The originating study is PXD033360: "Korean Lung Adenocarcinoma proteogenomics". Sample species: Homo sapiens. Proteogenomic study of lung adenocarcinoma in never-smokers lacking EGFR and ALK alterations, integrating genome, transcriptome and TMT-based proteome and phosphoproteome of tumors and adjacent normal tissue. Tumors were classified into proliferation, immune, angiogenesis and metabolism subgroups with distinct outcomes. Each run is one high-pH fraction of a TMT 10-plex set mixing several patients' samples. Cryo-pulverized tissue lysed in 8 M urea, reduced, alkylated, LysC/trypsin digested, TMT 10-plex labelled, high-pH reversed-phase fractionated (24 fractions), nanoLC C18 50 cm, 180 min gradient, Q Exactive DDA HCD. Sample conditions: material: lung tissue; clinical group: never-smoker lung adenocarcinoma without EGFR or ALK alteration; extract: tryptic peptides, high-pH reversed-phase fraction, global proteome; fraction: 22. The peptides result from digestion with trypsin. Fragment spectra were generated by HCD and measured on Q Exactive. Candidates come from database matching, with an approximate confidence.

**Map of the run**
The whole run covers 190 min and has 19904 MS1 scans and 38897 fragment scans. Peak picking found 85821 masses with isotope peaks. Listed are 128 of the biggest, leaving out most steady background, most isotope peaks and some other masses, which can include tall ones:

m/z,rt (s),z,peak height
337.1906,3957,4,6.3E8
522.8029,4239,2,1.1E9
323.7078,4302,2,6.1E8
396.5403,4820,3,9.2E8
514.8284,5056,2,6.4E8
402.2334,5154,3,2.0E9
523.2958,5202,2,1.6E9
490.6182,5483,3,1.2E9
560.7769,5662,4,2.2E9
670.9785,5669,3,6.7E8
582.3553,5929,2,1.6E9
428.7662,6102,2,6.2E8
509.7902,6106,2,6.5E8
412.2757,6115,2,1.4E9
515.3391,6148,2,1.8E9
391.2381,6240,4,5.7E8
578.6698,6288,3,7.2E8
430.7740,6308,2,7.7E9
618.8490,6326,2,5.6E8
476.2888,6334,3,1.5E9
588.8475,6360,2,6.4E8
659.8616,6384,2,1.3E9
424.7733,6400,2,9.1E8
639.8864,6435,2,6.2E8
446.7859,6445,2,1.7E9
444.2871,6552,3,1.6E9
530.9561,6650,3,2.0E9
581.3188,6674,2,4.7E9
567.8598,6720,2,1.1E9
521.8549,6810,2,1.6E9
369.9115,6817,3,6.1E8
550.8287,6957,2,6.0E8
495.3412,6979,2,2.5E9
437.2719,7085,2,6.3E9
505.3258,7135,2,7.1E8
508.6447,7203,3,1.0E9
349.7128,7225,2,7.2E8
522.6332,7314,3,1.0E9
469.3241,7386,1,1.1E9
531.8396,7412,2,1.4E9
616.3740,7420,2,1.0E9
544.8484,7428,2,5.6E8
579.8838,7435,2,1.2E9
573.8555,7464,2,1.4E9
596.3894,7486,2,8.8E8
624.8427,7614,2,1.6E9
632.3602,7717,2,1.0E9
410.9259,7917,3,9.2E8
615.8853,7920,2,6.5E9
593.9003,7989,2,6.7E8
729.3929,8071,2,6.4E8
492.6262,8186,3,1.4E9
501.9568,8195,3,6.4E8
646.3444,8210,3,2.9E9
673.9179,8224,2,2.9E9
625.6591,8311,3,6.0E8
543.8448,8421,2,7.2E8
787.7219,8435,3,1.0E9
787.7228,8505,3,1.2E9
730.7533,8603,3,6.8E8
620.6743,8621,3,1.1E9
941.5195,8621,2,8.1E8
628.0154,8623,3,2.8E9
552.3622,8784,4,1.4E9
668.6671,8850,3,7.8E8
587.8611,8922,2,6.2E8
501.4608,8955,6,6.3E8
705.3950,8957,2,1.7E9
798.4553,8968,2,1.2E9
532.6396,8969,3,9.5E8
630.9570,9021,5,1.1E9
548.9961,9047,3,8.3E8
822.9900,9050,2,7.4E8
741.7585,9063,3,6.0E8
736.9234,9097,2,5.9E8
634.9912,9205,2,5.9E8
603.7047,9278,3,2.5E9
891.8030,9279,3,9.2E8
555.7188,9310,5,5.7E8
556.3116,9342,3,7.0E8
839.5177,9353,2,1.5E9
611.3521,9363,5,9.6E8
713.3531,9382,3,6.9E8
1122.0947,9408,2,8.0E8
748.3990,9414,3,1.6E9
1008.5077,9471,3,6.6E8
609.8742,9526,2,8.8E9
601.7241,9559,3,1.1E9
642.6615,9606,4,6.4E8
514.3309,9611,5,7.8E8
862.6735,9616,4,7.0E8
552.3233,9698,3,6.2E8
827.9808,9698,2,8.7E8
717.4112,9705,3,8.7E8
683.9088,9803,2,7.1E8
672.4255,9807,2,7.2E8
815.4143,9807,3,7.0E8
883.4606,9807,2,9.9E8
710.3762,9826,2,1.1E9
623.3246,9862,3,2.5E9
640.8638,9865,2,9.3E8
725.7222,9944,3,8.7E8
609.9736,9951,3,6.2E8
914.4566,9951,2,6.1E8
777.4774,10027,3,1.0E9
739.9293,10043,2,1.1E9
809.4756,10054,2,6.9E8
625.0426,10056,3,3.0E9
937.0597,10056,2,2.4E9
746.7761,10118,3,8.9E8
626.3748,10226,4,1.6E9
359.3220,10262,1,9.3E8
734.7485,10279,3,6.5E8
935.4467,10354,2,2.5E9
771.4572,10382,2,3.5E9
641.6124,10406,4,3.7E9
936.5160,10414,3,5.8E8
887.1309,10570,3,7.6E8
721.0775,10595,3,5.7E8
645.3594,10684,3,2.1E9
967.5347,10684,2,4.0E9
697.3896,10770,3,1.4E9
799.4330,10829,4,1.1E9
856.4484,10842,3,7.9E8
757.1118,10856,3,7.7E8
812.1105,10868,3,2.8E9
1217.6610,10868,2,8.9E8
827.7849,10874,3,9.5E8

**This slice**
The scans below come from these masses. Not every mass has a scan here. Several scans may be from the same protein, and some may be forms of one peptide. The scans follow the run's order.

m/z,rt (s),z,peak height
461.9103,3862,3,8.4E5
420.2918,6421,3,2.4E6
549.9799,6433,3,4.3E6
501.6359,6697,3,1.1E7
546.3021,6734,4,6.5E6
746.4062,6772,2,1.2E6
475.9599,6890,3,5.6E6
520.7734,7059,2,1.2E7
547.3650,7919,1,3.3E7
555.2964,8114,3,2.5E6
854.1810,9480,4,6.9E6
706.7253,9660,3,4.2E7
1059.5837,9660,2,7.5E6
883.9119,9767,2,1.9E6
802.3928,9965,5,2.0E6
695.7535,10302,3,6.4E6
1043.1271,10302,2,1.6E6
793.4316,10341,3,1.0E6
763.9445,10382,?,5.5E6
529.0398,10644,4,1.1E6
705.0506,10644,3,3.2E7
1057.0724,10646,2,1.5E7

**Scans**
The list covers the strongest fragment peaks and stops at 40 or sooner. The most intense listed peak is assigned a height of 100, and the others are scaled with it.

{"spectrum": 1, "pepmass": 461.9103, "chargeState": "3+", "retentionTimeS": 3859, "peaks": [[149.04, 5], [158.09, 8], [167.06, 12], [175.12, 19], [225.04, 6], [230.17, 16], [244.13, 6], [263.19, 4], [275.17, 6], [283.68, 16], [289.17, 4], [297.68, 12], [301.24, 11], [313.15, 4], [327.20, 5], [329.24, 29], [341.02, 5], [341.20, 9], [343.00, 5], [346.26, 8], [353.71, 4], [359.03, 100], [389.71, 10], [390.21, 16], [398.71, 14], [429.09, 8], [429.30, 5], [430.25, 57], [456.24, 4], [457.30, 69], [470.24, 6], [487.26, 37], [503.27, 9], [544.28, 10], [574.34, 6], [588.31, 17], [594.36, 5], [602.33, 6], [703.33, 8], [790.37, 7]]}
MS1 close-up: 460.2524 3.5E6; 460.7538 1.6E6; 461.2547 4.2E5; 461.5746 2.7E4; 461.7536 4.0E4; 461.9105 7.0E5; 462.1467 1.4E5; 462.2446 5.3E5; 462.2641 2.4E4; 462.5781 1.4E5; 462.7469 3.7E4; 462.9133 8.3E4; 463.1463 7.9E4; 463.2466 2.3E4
Possible identities:
1. [TMT6plex]-VQHSDTPSGAR, confident
Ion assignments:
| m/z | ion |
|---|---|
| 158.09 | y1-NH3 |
| 175.12 | y1 |
| 230.17 | intact tag |
| 244.13 | y5++ |
| 289.17 | b3-NH3++ |
| 297.68 | b3++ |
| 301.24 | a1 |
| 313.15 | int. PSGA |
| 329.24 | b1 |
| 341.20 | b4++ |
| 389.71 | b5-H2O++ |
| 390.21 | y4 |
| 398.71 | b5++ |
| 429.30 | a2 |
| 457.30 | b2 |
| 470.24 | y5-NH3 |
| 487.26 | y5 |
| 588.31 | y6 |
| 594.36 | b3 |
| 703.33 | y7 |
| 790.37 | y8 |

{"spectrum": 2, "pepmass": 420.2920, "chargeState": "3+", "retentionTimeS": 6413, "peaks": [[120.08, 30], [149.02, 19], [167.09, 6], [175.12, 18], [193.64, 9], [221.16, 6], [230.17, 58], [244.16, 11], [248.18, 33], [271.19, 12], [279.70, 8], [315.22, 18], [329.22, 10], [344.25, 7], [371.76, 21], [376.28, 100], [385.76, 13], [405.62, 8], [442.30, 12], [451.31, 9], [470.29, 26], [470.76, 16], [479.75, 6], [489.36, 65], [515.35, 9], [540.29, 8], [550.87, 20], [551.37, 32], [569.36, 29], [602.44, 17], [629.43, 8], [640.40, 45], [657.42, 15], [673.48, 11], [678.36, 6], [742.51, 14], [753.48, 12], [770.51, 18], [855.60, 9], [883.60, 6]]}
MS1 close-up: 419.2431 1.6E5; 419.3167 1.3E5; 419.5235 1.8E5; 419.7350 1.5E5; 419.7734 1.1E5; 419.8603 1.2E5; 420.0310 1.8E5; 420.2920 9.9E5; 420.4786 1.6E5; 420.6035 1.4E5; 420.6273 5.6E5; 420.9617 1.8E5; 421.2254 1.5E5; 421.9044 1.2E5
Possible identities:
1. [TMT6plex]-RTVALIK[TMT6plex], confident
Ion assignments:
| m/z | ion |
|---|---|
| 193.64 | b1++ |
| 230.17 | intact tag |
| 244.16 | b2++ |
| 329.22 | b4++ |
| 376.28 | y1 |
| 385.76 | b5++ |
| 442.30 | b6++ |
| 470.29 | b2-NH3 |
| 489.36 | y2 |
| 569.36 | b3-NH3 |
| 602.44 | y3 |
| 629.43 | a4 |
| 640.40 | b4-NH3 |
| 657.42 | b4 |
| 673.48 | y4 |
| 742.51 | a5 |
| 753.48 | b5-NH3 |
| 770.51 | b5 |
| 855.60 | a6 |
| 883.60 | b6 |

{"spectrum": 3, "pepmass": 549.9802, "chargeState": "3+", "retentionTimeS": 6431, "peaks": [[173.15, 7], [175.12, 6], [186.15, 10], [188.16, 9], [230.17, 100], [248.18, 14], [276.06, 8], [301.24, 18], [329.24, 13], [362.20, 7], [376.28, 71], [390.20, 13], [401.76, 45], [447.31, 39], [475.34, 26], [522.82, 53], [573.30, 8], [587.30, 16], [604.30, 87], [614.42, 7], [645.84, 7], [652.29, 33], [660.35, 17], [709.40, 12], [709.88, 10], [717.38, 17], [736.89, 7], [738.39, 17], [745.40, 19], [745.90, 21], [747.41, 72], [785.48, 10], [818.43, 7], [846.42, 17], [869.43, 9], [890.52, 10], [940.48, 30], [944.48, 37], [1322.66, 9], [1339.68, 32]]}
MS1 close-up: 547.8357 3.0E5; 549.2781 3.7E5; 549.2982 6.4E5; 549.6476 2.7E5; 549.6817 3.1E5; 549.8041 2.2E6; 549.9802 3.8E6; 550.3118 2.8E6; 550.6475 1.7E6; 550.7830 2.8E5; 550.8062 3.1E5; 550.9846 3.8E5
Possible identities:
1. [TMT6plex]-VC[Carbamidomethyl]DLEGNRVK[TMT6plex], confident
Ion assignments:
| m/z | ion |
|---|---|
| 230.17 | intact tag |
| 276.06 | int. C[Carbamidomethyl]D |
| 301.24 | a1 |
| 329.24 | b1 |
| 376.28 | y1 |
| 401.76 | y5++ |
| 475.34 | y2 |
| 522.82 | y7++ |
| 587.30 | b8++ |
| 604.30 | b3 |
| 614.42 | y3-NH3 |
| 660.35 | y9++ |
| 717.38 | b4 |
| 785.48 | y5-NH3 |
| 818.43 | a5 |
| 846.42 | b5 |

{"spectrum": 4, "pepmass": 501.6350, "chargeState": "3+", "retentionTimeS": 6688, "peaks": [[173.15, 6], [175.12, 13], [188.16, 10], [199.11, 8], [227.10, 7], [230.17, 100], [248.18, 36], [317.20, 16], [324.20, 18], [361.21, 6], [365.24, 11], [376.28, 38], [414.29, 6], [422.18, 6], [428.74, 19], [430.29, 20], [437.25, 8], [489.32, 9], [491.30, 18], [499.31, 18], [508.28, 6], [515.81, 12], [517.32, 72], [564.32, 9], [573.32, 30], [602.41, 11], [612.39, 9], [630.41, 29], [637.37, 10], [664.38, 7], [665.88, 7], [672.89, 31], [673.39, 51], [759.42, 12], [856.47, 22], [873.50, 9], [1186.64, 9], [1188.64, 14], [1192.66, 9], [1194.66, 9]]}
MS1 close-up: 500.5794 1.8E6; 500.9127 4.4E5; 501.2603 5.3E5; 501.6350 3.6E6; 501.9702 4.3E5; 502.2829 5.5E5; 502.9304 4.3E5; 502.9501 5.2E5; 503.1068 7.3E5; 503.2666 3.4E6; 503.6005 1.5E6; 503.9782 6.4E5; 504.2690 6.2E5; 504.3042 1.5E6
Possible identities:
1. [TMT6plex]-SLSLPERDK[TMT6plex], confident
Ion assignments:
| m/z | ion |
|---|---|
| 199.11 | int. PE-CO |
| 227.10 | int. PE |
| 230.17 | intact tag |
| 317.20 | b1 |
| 324.20 | y3++ |
| 376.28 | y1 |
| 428.74 | y5-NH3++ |
| 430.29 | b2 |
| 437.25 | y5++ |
| 489.32 | a3 |
| 491.30 | y2 |
| 499.31 | b3-H2O |
| 517.32 | b3 |
| 564.32 | b8++ |
| 602.41 | a4 |
| 612.39 | b4-H2O |
| 630.41 | b4 |
| 759.42 | y4-NH3 |
| 856.47 | y5-NH3 |
| 873.50 | y5 |

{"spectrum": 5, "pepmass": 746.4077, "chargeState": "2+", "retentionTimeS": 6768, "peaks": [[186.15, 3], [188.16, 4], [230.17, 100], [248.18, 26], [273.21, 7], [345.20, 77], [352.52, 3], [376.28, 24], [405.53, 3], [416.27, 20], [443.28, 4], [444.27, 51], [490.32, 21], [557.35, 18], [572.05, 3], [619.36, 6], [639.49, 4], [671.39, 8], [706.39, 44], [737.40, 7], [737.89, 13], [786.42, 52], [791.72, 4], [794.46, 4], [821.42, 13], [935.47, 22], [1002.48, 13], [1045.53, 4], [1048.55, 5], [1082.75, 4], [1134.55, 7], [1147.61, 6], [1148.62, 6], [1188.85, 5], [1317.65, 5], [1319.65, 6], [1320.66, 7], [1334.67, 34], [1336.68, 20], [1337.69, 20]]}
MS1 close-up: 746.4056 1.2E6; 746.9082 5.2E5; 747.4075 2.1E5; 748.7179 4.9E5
Possible identities:
1. [TMT6plex]-DVLNDSENK[TMT6plex], confident
Ion assignments:
| m/z | ion |
|---|---|
| 230.17 | intact tag |
| 345.20 | b1 |
| 376.28 | y1 |
| 416.27 | a2 |
| 444.27 | b2 |
| 490.32 | y2 |
| 557.35 | b3 |
| 619.36 | y3 |
| 671.39 | b4 |
| 706.39 | y4 |
| 737.40 | parent-H2O++ |
| 737.89 | parent-NH3++ |
| 786.42 | b5 |
| 821.42 | y5 |
| 935.47 | y6 |
| 1048.55 | y7 |
| 1147.61 | y8 |

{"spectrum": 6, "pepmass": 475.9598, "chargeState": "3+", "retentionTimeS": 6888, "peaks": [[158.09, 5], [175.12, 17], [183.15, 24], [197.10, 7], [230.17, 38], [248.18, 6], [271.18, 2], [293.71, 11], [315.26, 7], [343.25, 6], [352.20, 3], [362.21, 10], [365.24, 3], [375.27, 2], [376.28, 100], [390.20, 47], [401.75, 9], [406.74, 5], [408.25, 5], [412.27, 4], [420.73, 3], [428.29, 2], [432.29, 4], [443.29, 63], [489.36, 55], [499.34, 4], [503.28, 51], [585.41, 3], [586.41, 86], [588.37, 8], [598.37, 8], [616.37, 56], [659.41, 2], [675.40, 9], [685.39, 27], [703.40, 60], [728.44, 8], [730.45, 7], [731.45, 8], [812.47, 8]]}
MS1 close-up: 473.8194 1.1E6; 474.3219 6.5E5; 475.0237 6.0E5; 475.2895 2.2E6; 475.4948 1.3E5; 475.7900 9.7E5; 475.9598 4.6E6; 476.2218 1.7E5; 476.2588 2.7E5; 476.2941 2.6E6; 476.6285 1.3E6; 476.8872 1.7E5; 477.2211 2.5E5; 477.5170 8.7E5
Possible identities:
1. [TMT6plex]-C[Carbamidomethyl]ILSHPIK[TMT6plex], confident
Ion assignments:
| m/z | ion |
|---|---|
| 230.17 | intact tag |
| 293.71 | y3++ |
| 362.21 | a1 |
| 376.28 | y1 |
| 390.20 | b1 |
| 420.73 | b5++ |
| 489.36 | y2 |
| 503.28 | b2 |
| 586.41 | y3 |
| 588.37 | a3 |
| 616.37 | b3 |
| 675.40 | a4 |
| 685.39 | b4-H2O |
| 703.40 | b4 |

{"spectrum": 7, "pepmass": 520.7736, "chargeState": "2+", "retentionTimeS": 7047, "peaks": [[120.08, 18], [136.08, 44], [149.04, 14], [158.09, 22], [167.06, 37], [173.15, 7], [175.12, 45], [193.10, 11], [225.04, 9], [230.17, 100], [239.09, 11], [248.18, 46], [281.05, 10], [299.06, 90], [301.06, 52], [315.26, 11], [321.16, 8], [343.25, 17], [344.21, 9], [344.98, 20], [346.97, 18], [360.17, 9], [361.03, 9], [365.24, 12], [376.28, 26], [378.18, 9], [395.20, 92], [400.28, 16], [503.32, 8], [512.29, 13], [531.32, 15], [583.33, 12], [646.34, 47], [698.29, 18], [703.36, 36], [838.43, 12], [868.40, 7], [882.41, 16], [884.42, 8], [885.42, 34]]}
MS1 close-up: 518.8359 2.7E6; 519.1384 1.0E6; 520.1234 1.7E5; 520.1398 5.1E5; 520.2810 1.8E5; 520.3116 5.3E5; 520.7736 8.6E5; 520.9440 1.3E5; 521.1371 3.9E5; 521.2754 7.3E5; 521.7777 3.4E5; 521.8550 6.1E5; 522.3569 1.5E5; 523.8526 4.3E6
Possible identities:
1. [TMT6plex]-LGMDGYR, confident
Ion assignments:
| m/z | ion |
|---|---|
| 136.08 | immonium Y |
| 158.09 | y1-NH3 |
| 175.12 | y1 |
| 230.17 | intact tag |
| 315.26 | a1 |
| 321.16 | y2-NH3 |
| 343.25 | b1 |
| 378.18 | y3-NH3 |
| 395.20 | y3 |
| 400.28 | b2 |
| 503.32 | a3 |
| 531.32 | b3 |
| 646.34 | b4 |
| 698.29 | y6 |
| 703.36 | b5 |

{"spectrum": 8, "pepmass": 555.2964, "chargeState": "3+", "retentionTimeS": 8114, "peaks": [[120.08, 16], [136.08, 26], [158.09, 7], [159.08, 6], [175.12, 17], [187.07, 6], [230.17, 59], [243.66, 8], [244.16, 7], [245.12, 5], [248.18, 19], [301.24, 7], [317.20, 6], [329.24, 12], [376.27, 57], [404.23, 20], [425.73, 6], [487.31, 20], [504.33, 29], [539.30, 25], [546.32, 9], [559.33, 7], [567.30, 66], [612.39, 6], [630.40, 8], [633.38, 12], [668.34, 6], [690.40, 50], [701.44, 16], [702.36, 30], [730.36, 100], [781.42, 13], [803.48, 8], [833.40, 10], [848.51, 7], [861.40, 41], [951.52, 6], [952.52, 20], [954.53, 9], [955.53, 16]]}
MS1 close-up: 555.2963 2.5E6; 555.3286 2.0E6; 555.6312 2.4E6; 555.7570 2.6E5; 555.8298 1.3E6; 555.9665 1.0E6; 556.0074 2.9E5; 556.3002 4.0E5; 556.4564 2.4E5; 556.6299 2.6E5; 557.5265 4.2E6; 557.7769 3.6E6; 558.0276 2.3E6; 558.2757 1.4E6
Possible identities:
1. [TMT6plex]-SSYYMIGEQK[TMT6plex], confident
Ion assignments:
| m/z | ion |
|---|---|
| 136.08 | immonium Y |
| 159.08 | int. GE-CO |
| 187.07 | int. GE |
| 230.17 | intact tag |
| 244.16 | y2-NH3++ |
| 317.20 | b1 |
| 376.27 | y1 |
| 404.23 | b2 |
| 487.31 | y2-NH3 |
| 504.33 | y2 |
| 539.30 | a3 |
| 567.30 | b3 |
| 633.38 | y3 |
| 690.40 | y4 |
| 702.36 | a4 |
| 730.36 | b4 |
| 803.48 | y5 |
| 833.40 | a5 |
| 861.40 | b5 |

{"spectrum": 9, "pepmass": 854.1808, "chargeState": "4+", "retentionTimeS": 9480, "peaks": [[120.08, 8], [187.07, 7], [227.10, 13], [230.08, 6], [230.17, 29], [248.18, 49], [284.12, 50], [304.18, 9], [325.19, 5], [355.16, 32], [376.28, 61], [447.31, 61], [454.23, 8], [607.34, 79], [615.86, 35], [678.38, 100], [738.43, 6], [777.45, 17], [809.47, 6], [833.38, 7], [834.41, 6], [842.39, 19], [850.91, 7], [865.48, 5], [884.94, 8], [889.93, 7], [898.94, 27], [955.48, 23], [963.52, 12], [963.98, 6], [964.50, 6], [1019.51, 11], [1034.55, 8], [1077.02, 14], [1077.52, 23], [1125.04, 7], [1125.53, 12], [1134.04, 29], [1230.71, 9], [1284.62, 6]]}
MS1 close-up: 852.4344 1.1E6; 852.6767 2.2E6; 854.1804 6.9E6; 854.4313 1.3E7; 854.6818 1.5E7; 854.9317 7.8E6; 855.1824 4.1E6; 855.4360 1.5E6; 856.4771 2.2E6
Possible identities:
1. [TMT6plex]-T[Formyl]PGAVNAC[Carbamidomethyl]HLSC[Carbamidomethyl]SALLQDNIADAVAC[Carbamidomethyl]AK[TMT6plex], doubtful
2. [TMT6plex]-TPGAVNAC[Carbamidomethyl]HLS[Formyl]C[Carbamidomethyl]SALLQDNIADAVAC[Carbamidomethyl]AK[TMT6plex], doubtful
3. [TMT6plex]-TPGAVNAC[Carbamidomethyl]HLSC[Carbamidomethyl]S[Formyl]ALLQDNIADAVAC[Carbamidomethyl]AK[TMT6plex], doubtful
Ion assignments under the best match:
| m/z | ion |
|---|---|
| 187.07 | int. AD |
| 230.08 | int. DN |
| 230.17 | intact tag |
| 304.18 | y3++ |
| 325.19 | int. PGAV |
| 376.28 | y1 |
| 447.31 | y2 |
| 607.34 | y3 |
| 678.38 | y4 |
| 777.45 | y5 |
| 833.38 | b14-H2O++ |
| 842.39 | b14++ |
| 889.93 | b15-H2O++ |
| 898.94 | b15++ |
| 955.48 | b16++ |
| 963.52 | y7 |
| 1019.51 | b17++ |
| 1034.55 | y8 |
| 1077.02 | b18++ |
| 1077.52 | b18++ isotope |
| 1125.04 | b19-H2O++ |
| 1125.53 | b19-NH3++ |
| 1134.04 | b19++ |

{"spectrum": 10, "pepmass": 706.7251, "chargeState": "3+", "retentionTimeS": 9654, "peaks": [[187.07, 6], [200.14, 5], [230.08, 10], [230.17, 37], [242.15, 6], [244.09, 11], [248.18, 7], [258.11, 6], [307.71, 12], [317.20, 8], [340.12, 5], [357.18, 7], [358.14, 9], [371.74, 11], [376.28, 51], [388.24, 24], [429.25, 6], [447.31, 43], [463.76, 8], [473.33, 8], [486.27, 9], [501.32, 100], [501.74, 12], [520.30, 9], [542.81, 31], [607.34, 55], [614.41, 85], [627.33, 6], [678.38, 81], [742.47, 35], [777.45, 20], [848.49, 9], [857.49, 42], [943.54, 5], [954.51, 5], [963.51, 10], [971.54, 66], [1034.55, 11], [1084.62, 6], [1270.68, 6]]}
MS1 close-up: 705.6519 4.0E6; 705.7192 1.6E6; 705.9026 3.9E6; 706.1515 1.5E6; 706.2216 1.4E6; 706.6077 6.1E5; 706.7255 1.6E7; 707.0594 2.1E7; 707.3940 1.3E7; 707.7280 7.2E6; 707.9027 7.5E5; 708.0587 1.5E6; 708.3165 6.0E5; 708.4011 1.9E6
Possible identities:
1. [TMT6plex]-SALLQDNIADAVAC[Carbamidomethyl]AK[TMT6plex], confident
Ion assignments:
| m/z | ion |
|---|---|
| 187.07 | int. AD |
| 230.08 | int. DN |
| 230.17 | intact tag |
| 242.15 | int. LQ |
| 244.09 | int. QD |
| 258.11 | int. ADA |
| 317.20 | b1 |
| 357.18 | int. LQD |
| 358.14 | int. QDN |
| 376.28 | y1 |
| 388.24 | b2 |
| 447.31 | y2 |
| 473.33 | a3 |
| 501.32 | b3 |
| 607.34 | y3 |
| 614.41 | b4 |
| 678.38 | y4 |
| 742.47 | b5 |
| 777.45 | y5 |
| 848.49 | y6 |
| 857.49 | b6 |
| 943.54 | a7 |
| 954.51 | b7-NH3 |
| 963.51 | y7 |
| 971.54 | b7 |
| 1034.55 | y8 |
| 1084.62 | b8 |
| 1270.68 | b10 |

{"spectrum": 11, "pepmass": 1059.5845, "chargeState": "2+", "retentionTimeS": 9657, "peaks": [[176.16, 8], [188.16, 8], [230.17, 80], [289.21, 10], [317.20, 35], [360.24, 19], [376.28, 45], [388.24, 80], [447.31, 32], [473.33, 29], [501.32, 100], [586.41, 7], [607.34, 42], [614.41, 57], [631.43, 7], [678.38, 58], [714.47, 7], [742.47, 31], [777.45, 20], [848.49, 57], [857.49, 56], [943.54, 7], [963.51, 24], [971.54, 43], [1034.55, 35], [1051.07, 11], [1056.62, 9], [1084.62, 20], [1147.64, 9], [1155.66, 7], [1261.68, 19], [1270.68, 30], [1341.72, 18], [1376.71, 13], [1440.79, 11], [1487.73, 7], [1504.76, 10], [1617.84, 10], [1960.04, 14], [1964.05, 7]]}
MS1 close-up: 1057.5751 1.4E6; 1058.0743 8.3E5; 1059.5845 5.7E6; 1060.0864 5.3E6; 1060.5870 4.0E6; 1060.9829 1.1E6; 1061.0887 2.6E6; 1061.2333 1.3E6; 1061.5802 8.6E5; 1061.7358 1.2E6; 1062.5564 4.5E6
The same neutral mass as scan 10, in a different charge state and at about the same time. Recurring here: that scan's y1, y2, y3, y4, y5, y6, y7 and y8.
Possible identities:
1. [TMT6plex]-SALLQDNIADAVAC[Carbamidomethyl]AK[TMT6plex], confident
Ion assignments:
| m/z | ion |
|---|---|
| 230.17 | intact tag |
| 289.21 | a1 |
| 317.20 | b1 |
| 360.24 | a2 |
| 376.28 | y1 |
| 388.24 | b2 |
| 447.31 | y2 |
| 473.33 | a3 |
| 501.32 | b3 |
| 586.41 | a4 |
| 607.34 | y3 |
| 614.41 | b4 |
| 678.38 | y4 |
| 714.47 | a5 |
| 742.47 | b5 |
| 777.45 | y5 |
| 848.49 | y6 |
| 857.49 | b6 |
| 943.54 | a7 |
| 963.51 | y7 |
| 971.54 | b7 |
| 1034.55 | y8 |
| 1051.07 | parent-NH3++ |
| 1056.62 | a8 |
| 1084.62 | b8 |
| 1147.64 | y9 |
| 1155.66 | b9 |
| 1261.68 | y10 |
| 1270.68 | b10 |
| 1341.72 | b11 |
| 1376.71 | y11 |
| 1440.79 | b12 |
| 1487.73 | y12-NH3 |
| 1504.76 | y12 |
| 1617.84 | y13 |

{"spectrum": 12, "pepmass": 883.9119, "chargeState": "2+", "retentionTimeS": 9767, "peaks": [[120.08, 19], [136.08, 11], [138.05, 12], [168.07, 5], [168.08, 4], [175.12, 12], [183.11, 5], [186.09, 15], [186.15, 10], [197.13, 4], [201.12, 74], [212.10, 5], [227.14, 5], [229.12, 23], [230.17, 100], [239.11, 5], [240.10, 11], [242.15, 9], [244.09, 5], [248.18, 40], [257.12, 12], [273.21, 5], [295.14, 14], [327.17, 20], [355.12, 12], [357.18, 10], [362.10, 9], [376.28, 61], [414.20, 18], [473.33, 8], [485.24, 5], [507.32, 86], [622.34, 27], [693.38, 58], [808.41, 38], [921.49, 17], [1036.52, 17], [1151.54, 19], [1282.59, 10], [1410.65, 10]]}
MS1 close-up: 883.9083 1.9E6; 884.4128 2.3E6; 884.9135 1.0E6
Possible identities:
1. DLQGAMDDLDADMK[TMT6plex], confident
Ion assignments:
| m/z | ion |
|---|---|
| 186.09 | int. QG |
| 201.12 | a2 |
| 229.12 | b2 |
| 230.17 | intact tag |
| 242.15 | int. LQ |
| 257.12 | int. QGA |
| 357.18 | b3 |
| 362.10 | int. MDD |
| 376.28 | y1 |
| 414.20 | b4 |
| 485.24 | b5 |
| 507.32 | y2 |
| 622.34 | y3 |
| 693.38 | y4 |
| 808.41 | y5 |
| 921.49 | y6 |
| 1036.52 | y7 |
| 1151.54 | y8 |
| 1282.59 | y9 |
| 1410.65 | y11 |

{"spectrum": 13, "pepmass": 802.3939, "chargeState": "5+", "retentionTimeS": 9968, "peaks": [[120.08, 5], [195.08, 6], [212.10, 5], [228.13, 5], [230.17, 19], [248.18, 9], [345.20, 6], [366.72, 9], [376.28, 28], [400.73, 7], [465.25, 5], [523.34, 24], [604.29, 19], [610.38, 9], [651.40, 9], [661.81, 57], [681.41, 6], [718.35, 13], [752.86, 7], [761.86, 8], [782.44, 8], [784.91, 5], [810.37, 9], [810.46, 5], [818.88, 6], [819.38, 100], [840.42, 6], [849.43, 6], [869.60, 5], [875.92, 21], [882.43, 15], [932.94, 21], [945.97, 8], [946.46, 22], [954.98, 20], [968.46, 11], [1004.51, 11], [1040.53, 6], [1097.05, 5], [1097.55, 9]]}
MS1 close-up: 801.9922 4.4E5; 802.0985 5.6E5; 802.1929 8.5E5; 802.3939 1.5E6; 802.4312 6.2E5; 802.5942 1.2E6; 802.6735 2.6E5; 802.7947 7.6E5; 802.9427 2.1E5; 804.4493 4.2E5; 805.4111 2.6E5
Possible identities:
1. [TMT6plex]-DALRDEYDDLSDLNAVQM[Oxidation]ESVREWEMQFK[TMT6plex] selected as M+1, confident
Ion assignments:
| m/z | ion |
|---|---|
| 120.08 | immonium F |
| 228.13 | int. LN |
| 230.17 | intact tag |
| 345.20 | b1 |
| 376.28 | y1 |
| 400.73 | b5++ |
| 465.25 | b6++ |
| 523.34 | y2 |
| 604.29 | b8++ |
| 651.40 | y3 |
| 661.81 | b9++ |
| 718.35 | b10++ |
| 752.86 | b11-H2O++ |
| 761.86 | b11++ |
| 782.44 | y4 |
| 784.91 | y10++ |
| 810.37 | b12-H2O++ |
| 819.38 | b12++ |
| 840.42 | y11-H2O++ |
| 849.43 | y11++ |
| 875.92 | b13++ |
| 932.94 | b14++ |
| 968.46 | b15++ |
| 1097.55 | y6 |

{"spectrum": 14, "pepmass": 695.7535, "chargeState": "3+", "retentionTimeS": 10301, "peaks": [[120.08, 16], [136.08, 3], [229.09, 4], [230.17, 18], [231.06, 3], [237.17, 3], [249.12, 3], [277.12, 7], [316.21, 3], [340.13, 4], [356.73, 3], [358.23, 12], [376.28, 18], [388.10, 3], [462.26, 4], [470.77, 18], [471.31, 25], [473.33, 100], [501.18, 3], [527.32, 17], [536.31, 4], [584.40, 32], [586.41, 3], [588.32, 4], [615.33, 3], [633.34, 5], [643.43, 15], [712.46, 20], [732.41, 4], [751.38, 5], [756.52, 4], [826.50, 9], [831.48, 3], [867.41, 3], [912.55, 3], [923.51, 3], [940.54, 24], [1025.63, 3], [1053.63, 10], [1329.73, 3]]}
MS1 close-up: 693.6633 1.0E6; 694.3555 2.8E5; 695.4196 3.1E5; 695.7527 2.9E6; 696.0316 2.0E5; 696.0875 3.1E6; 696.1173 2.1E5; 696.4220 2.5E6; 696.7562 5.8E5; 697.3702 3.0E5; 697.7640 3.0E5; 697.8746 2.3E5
Possible identities:
1. [TMT6plex]-QLIQNNLFEIGIPK[TMT6plex], confident
Ion assignments:
| m/z | ion |
|---|---|
| 120.08 | immonium F |
| 229.09 | int. NN |
| 230.17 | intact tag |
| 237.17 | y2++ |
| 249.12 | int. FE-CO |
| 277.12 | int. FE |
| 358.23 | b1 |
| 376.28 | y1 |
| 471.31 | b2 |
| 473.33 | y2 |
| 584.40 | b3 |
| 586.41 | y3 |
| 643.43 | y4 |
| 712.46 | b4 |
| 756.52 | y5 |
| 826.50 | b5 |
| 912.55 | a6 |
| 923.51 | b6-NH3 |
| 940.54 | b6 |
| 1025.63 | a7 |
| 1053.63 | b7 |
| 1329.73 | b9 |

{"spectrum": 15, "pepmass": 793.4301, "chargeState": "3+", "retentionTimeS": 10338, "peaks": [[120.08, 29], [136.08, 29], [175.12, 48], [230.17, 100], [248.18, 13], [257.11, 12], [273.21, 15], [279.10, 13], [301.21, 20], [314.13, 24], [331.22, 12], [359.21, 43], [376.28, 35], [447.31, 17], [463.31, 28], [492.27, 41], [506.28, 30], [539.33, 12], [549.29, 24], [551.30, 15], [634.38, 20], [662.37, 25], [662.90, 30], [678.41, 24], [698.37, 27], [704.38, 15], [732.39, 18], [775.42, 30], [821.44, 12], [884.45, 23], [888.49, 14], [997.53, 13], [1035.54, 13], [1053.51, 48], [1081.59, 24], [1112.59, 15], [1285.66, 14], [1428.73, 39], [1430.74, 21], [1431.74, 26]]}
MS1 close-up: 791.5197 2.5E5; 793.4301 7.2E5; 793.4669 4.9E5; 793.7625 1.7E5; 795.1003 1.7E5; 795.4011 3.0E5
Possible identities:
1. [TMT6plex]-EFPTAYDLLGAFQPGRPLR selected as M+1, fairly confident
Ion assignments:
| m/z | ion |
|---|---|
| 120.08 | immonium F |
| 136.08 | immonium Y |
| 175.12 | y1 |
| 230.17 | intact tag |
| 331.22 | a1 |
| 359.21 | b1 |
| 506.28 | b2 |
| 662.90 | y12++ |
| 678.41 | y6-NH3 |
| 704.38 | b4 |
| 775.42 | b5 |
| 1053.51 | b7 |
| 1081.59 | y10-NH3 |

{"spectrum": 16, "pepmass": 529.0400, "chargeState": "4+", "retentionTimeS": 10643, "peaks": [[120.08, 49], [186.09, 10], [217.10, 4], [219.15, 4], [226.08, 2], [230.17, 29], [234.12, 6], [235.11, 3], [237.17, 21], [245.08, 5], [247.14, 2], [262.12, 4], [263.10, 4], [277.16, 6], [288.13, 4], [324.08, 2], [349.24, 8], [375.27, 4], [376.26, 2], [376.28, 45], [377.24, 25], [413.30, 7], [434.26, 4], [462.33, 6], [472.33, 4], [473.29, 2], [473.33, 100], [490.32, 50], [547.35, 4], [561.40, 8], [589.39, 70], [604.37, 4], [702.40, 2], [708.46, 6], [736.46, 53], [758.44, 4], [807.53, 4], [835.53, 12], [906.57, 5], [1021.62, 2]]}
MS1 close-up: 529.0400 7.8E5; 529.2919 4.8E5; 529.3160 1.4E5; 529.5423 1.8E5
Possible identities:
1. [TMT6plex]-FLVFVANFDENDPK[TMT6plex], confident
Ion assignments:
| m/z | ion |
|---|---|
| 120.08 | immonium F |
| 186.09 | int. AN |
| 219.15 | int. VF-CO |
| 230.17 | intact tag |
| 234.12 | int. NF-CO |
| 235.11 | int. FD-CO |
| 237.17 | y2++ |
| 245.08 | int. DE |
| 247.14 | int. VF |
| 262.12 | int. NF |
| 263.10 | int. FD |
| 349.24 | a1 |
| 376.28 | y1 |
| 377.24 | b1 |
| 462.33 | a2 |
| 473.33 | y2 |
| 490.32 | b2 |
| 561.40 | a3 |
| 589.39 | b3 |
| 702.40 | y4 |
| 708.46 | a4 |
| 736.46 | b4 |
| 807.53 | a5 |
| 835.53 | b5 |
| 906.57 | b6 |

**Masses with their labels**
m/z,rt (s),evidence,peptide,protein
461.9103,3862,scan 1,[TMT6plex]-VQHSDTPSGAR,ANO1
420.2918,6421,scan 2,[TMT6plex]-RTVALIK[TMT6plex],TRIM47
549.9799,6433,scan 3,[TMT6plex]-VC[Carbamidomethyl]DLEGNRVK[TMT6plex],NNMT
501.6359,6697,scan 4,[TMT6plex]-SLSLPERDK[TMT6plex],UTRN
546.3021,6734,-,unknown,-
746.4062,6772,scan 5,[TMT6plex]-DVLNDSENK[TMT6plex],UTRN
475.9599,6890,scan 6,[TMT6plex]-C[Carbamidomethyl]ILSHPIK[TMT6plex],GDI1 (or a close relative)
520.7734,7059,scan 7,[TMT6plex]-LGMDGYR,LYZ
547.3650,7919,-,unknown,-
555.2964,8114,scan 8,[TMT6plex]-SSYYMIGEQK[TMT6plex],NNMT
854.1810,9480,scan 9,[TMT6plex]-T[Formyl]PGAVNAC[Carbamidomethyl]HLSC[Carbamidomethyl]SALLQDNIADAVAC[Carbamidomethyl]AK[TMT6plex] (only a guess),"LYZ, if the peptide is right"
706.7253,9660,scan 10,[TMT6plex]-SALLQDNIADAVAC[Carbamidomethyl]AK[TMT6plex],LYZ
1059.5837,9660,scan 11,[TMT6plex]-SALLQDNIADAVAC[Carbamidomethyl]AK[TMT6plex],LYZ
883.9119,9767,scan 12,DLQGAMDDLDADMK[TMT6plex],UTRN
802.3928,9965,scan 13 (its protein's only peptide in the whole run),[TMT6plex]-DALRDEYDDLSDLNAVQM[Oxidation]ESVREWEMQFK[TMT6plex] selected as M+1,PGRMC2 (rests on one peptide)
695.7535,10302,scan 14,[TMT6plex]-QLIQNNLFEIGIPK[TMT6plex],ANO1
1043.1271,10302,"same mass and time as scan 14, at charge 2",[TMT6plex]-QLIQNNLFEIGIPK[TMT6plex],ANO1
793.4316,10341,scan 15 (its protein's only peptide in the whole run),[TMT6plex]-EFPTAYDLLGAFQPGRPLR selected as M+1,THEMIS2 (rests on one peptide)
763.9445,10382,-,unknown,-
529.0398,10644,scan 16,[TMT6plex]-FLVFVANFDENDPK[TMT6plex],GDI1
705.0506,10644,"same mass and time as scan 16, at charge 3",[TMT6plex]-FLVFVANFDENDPK[TMT6plex],GDI1
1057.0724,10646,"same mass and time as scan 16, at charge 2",[TMT6plex]-FLVFVANFDENDPK[TMT6plex],GDI1

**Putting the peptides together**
- Scans 1 and 14: 2 peptides of Anoctamin-1 (ANO1, Q5XXA6). These scans cover residues 83-93 and 672-685 of its 986 residues.
- Scans 3 and 8: 2 peptides of Nicotinamide N-methyltransferase (NNMT, P40261). These scans cover residues 114-123 and 201-210 of its 264 residues.
- Scans 4, 5 and 12: 3 peptides of Utrophin (UTRN, P46939). These scans cover residues 921-929, 2151-2159 and 2695-2708 of its 3433 residues.
- Scans 6 and 16: 2 peptides of Rab GDP dissociation inhibitor alpha (GDI1, P31150). These scans cover residues 143-156 and 302-309 of its 447 residues. 1 of the peptides could also come from a close relative.
- Scans 7, 10 and 11: 2 peptides of Lysozyme C (LYZ, P61626). These scans cover residues 33-39 and 100-115 of its 148 residues. Scan 9 may belong here too.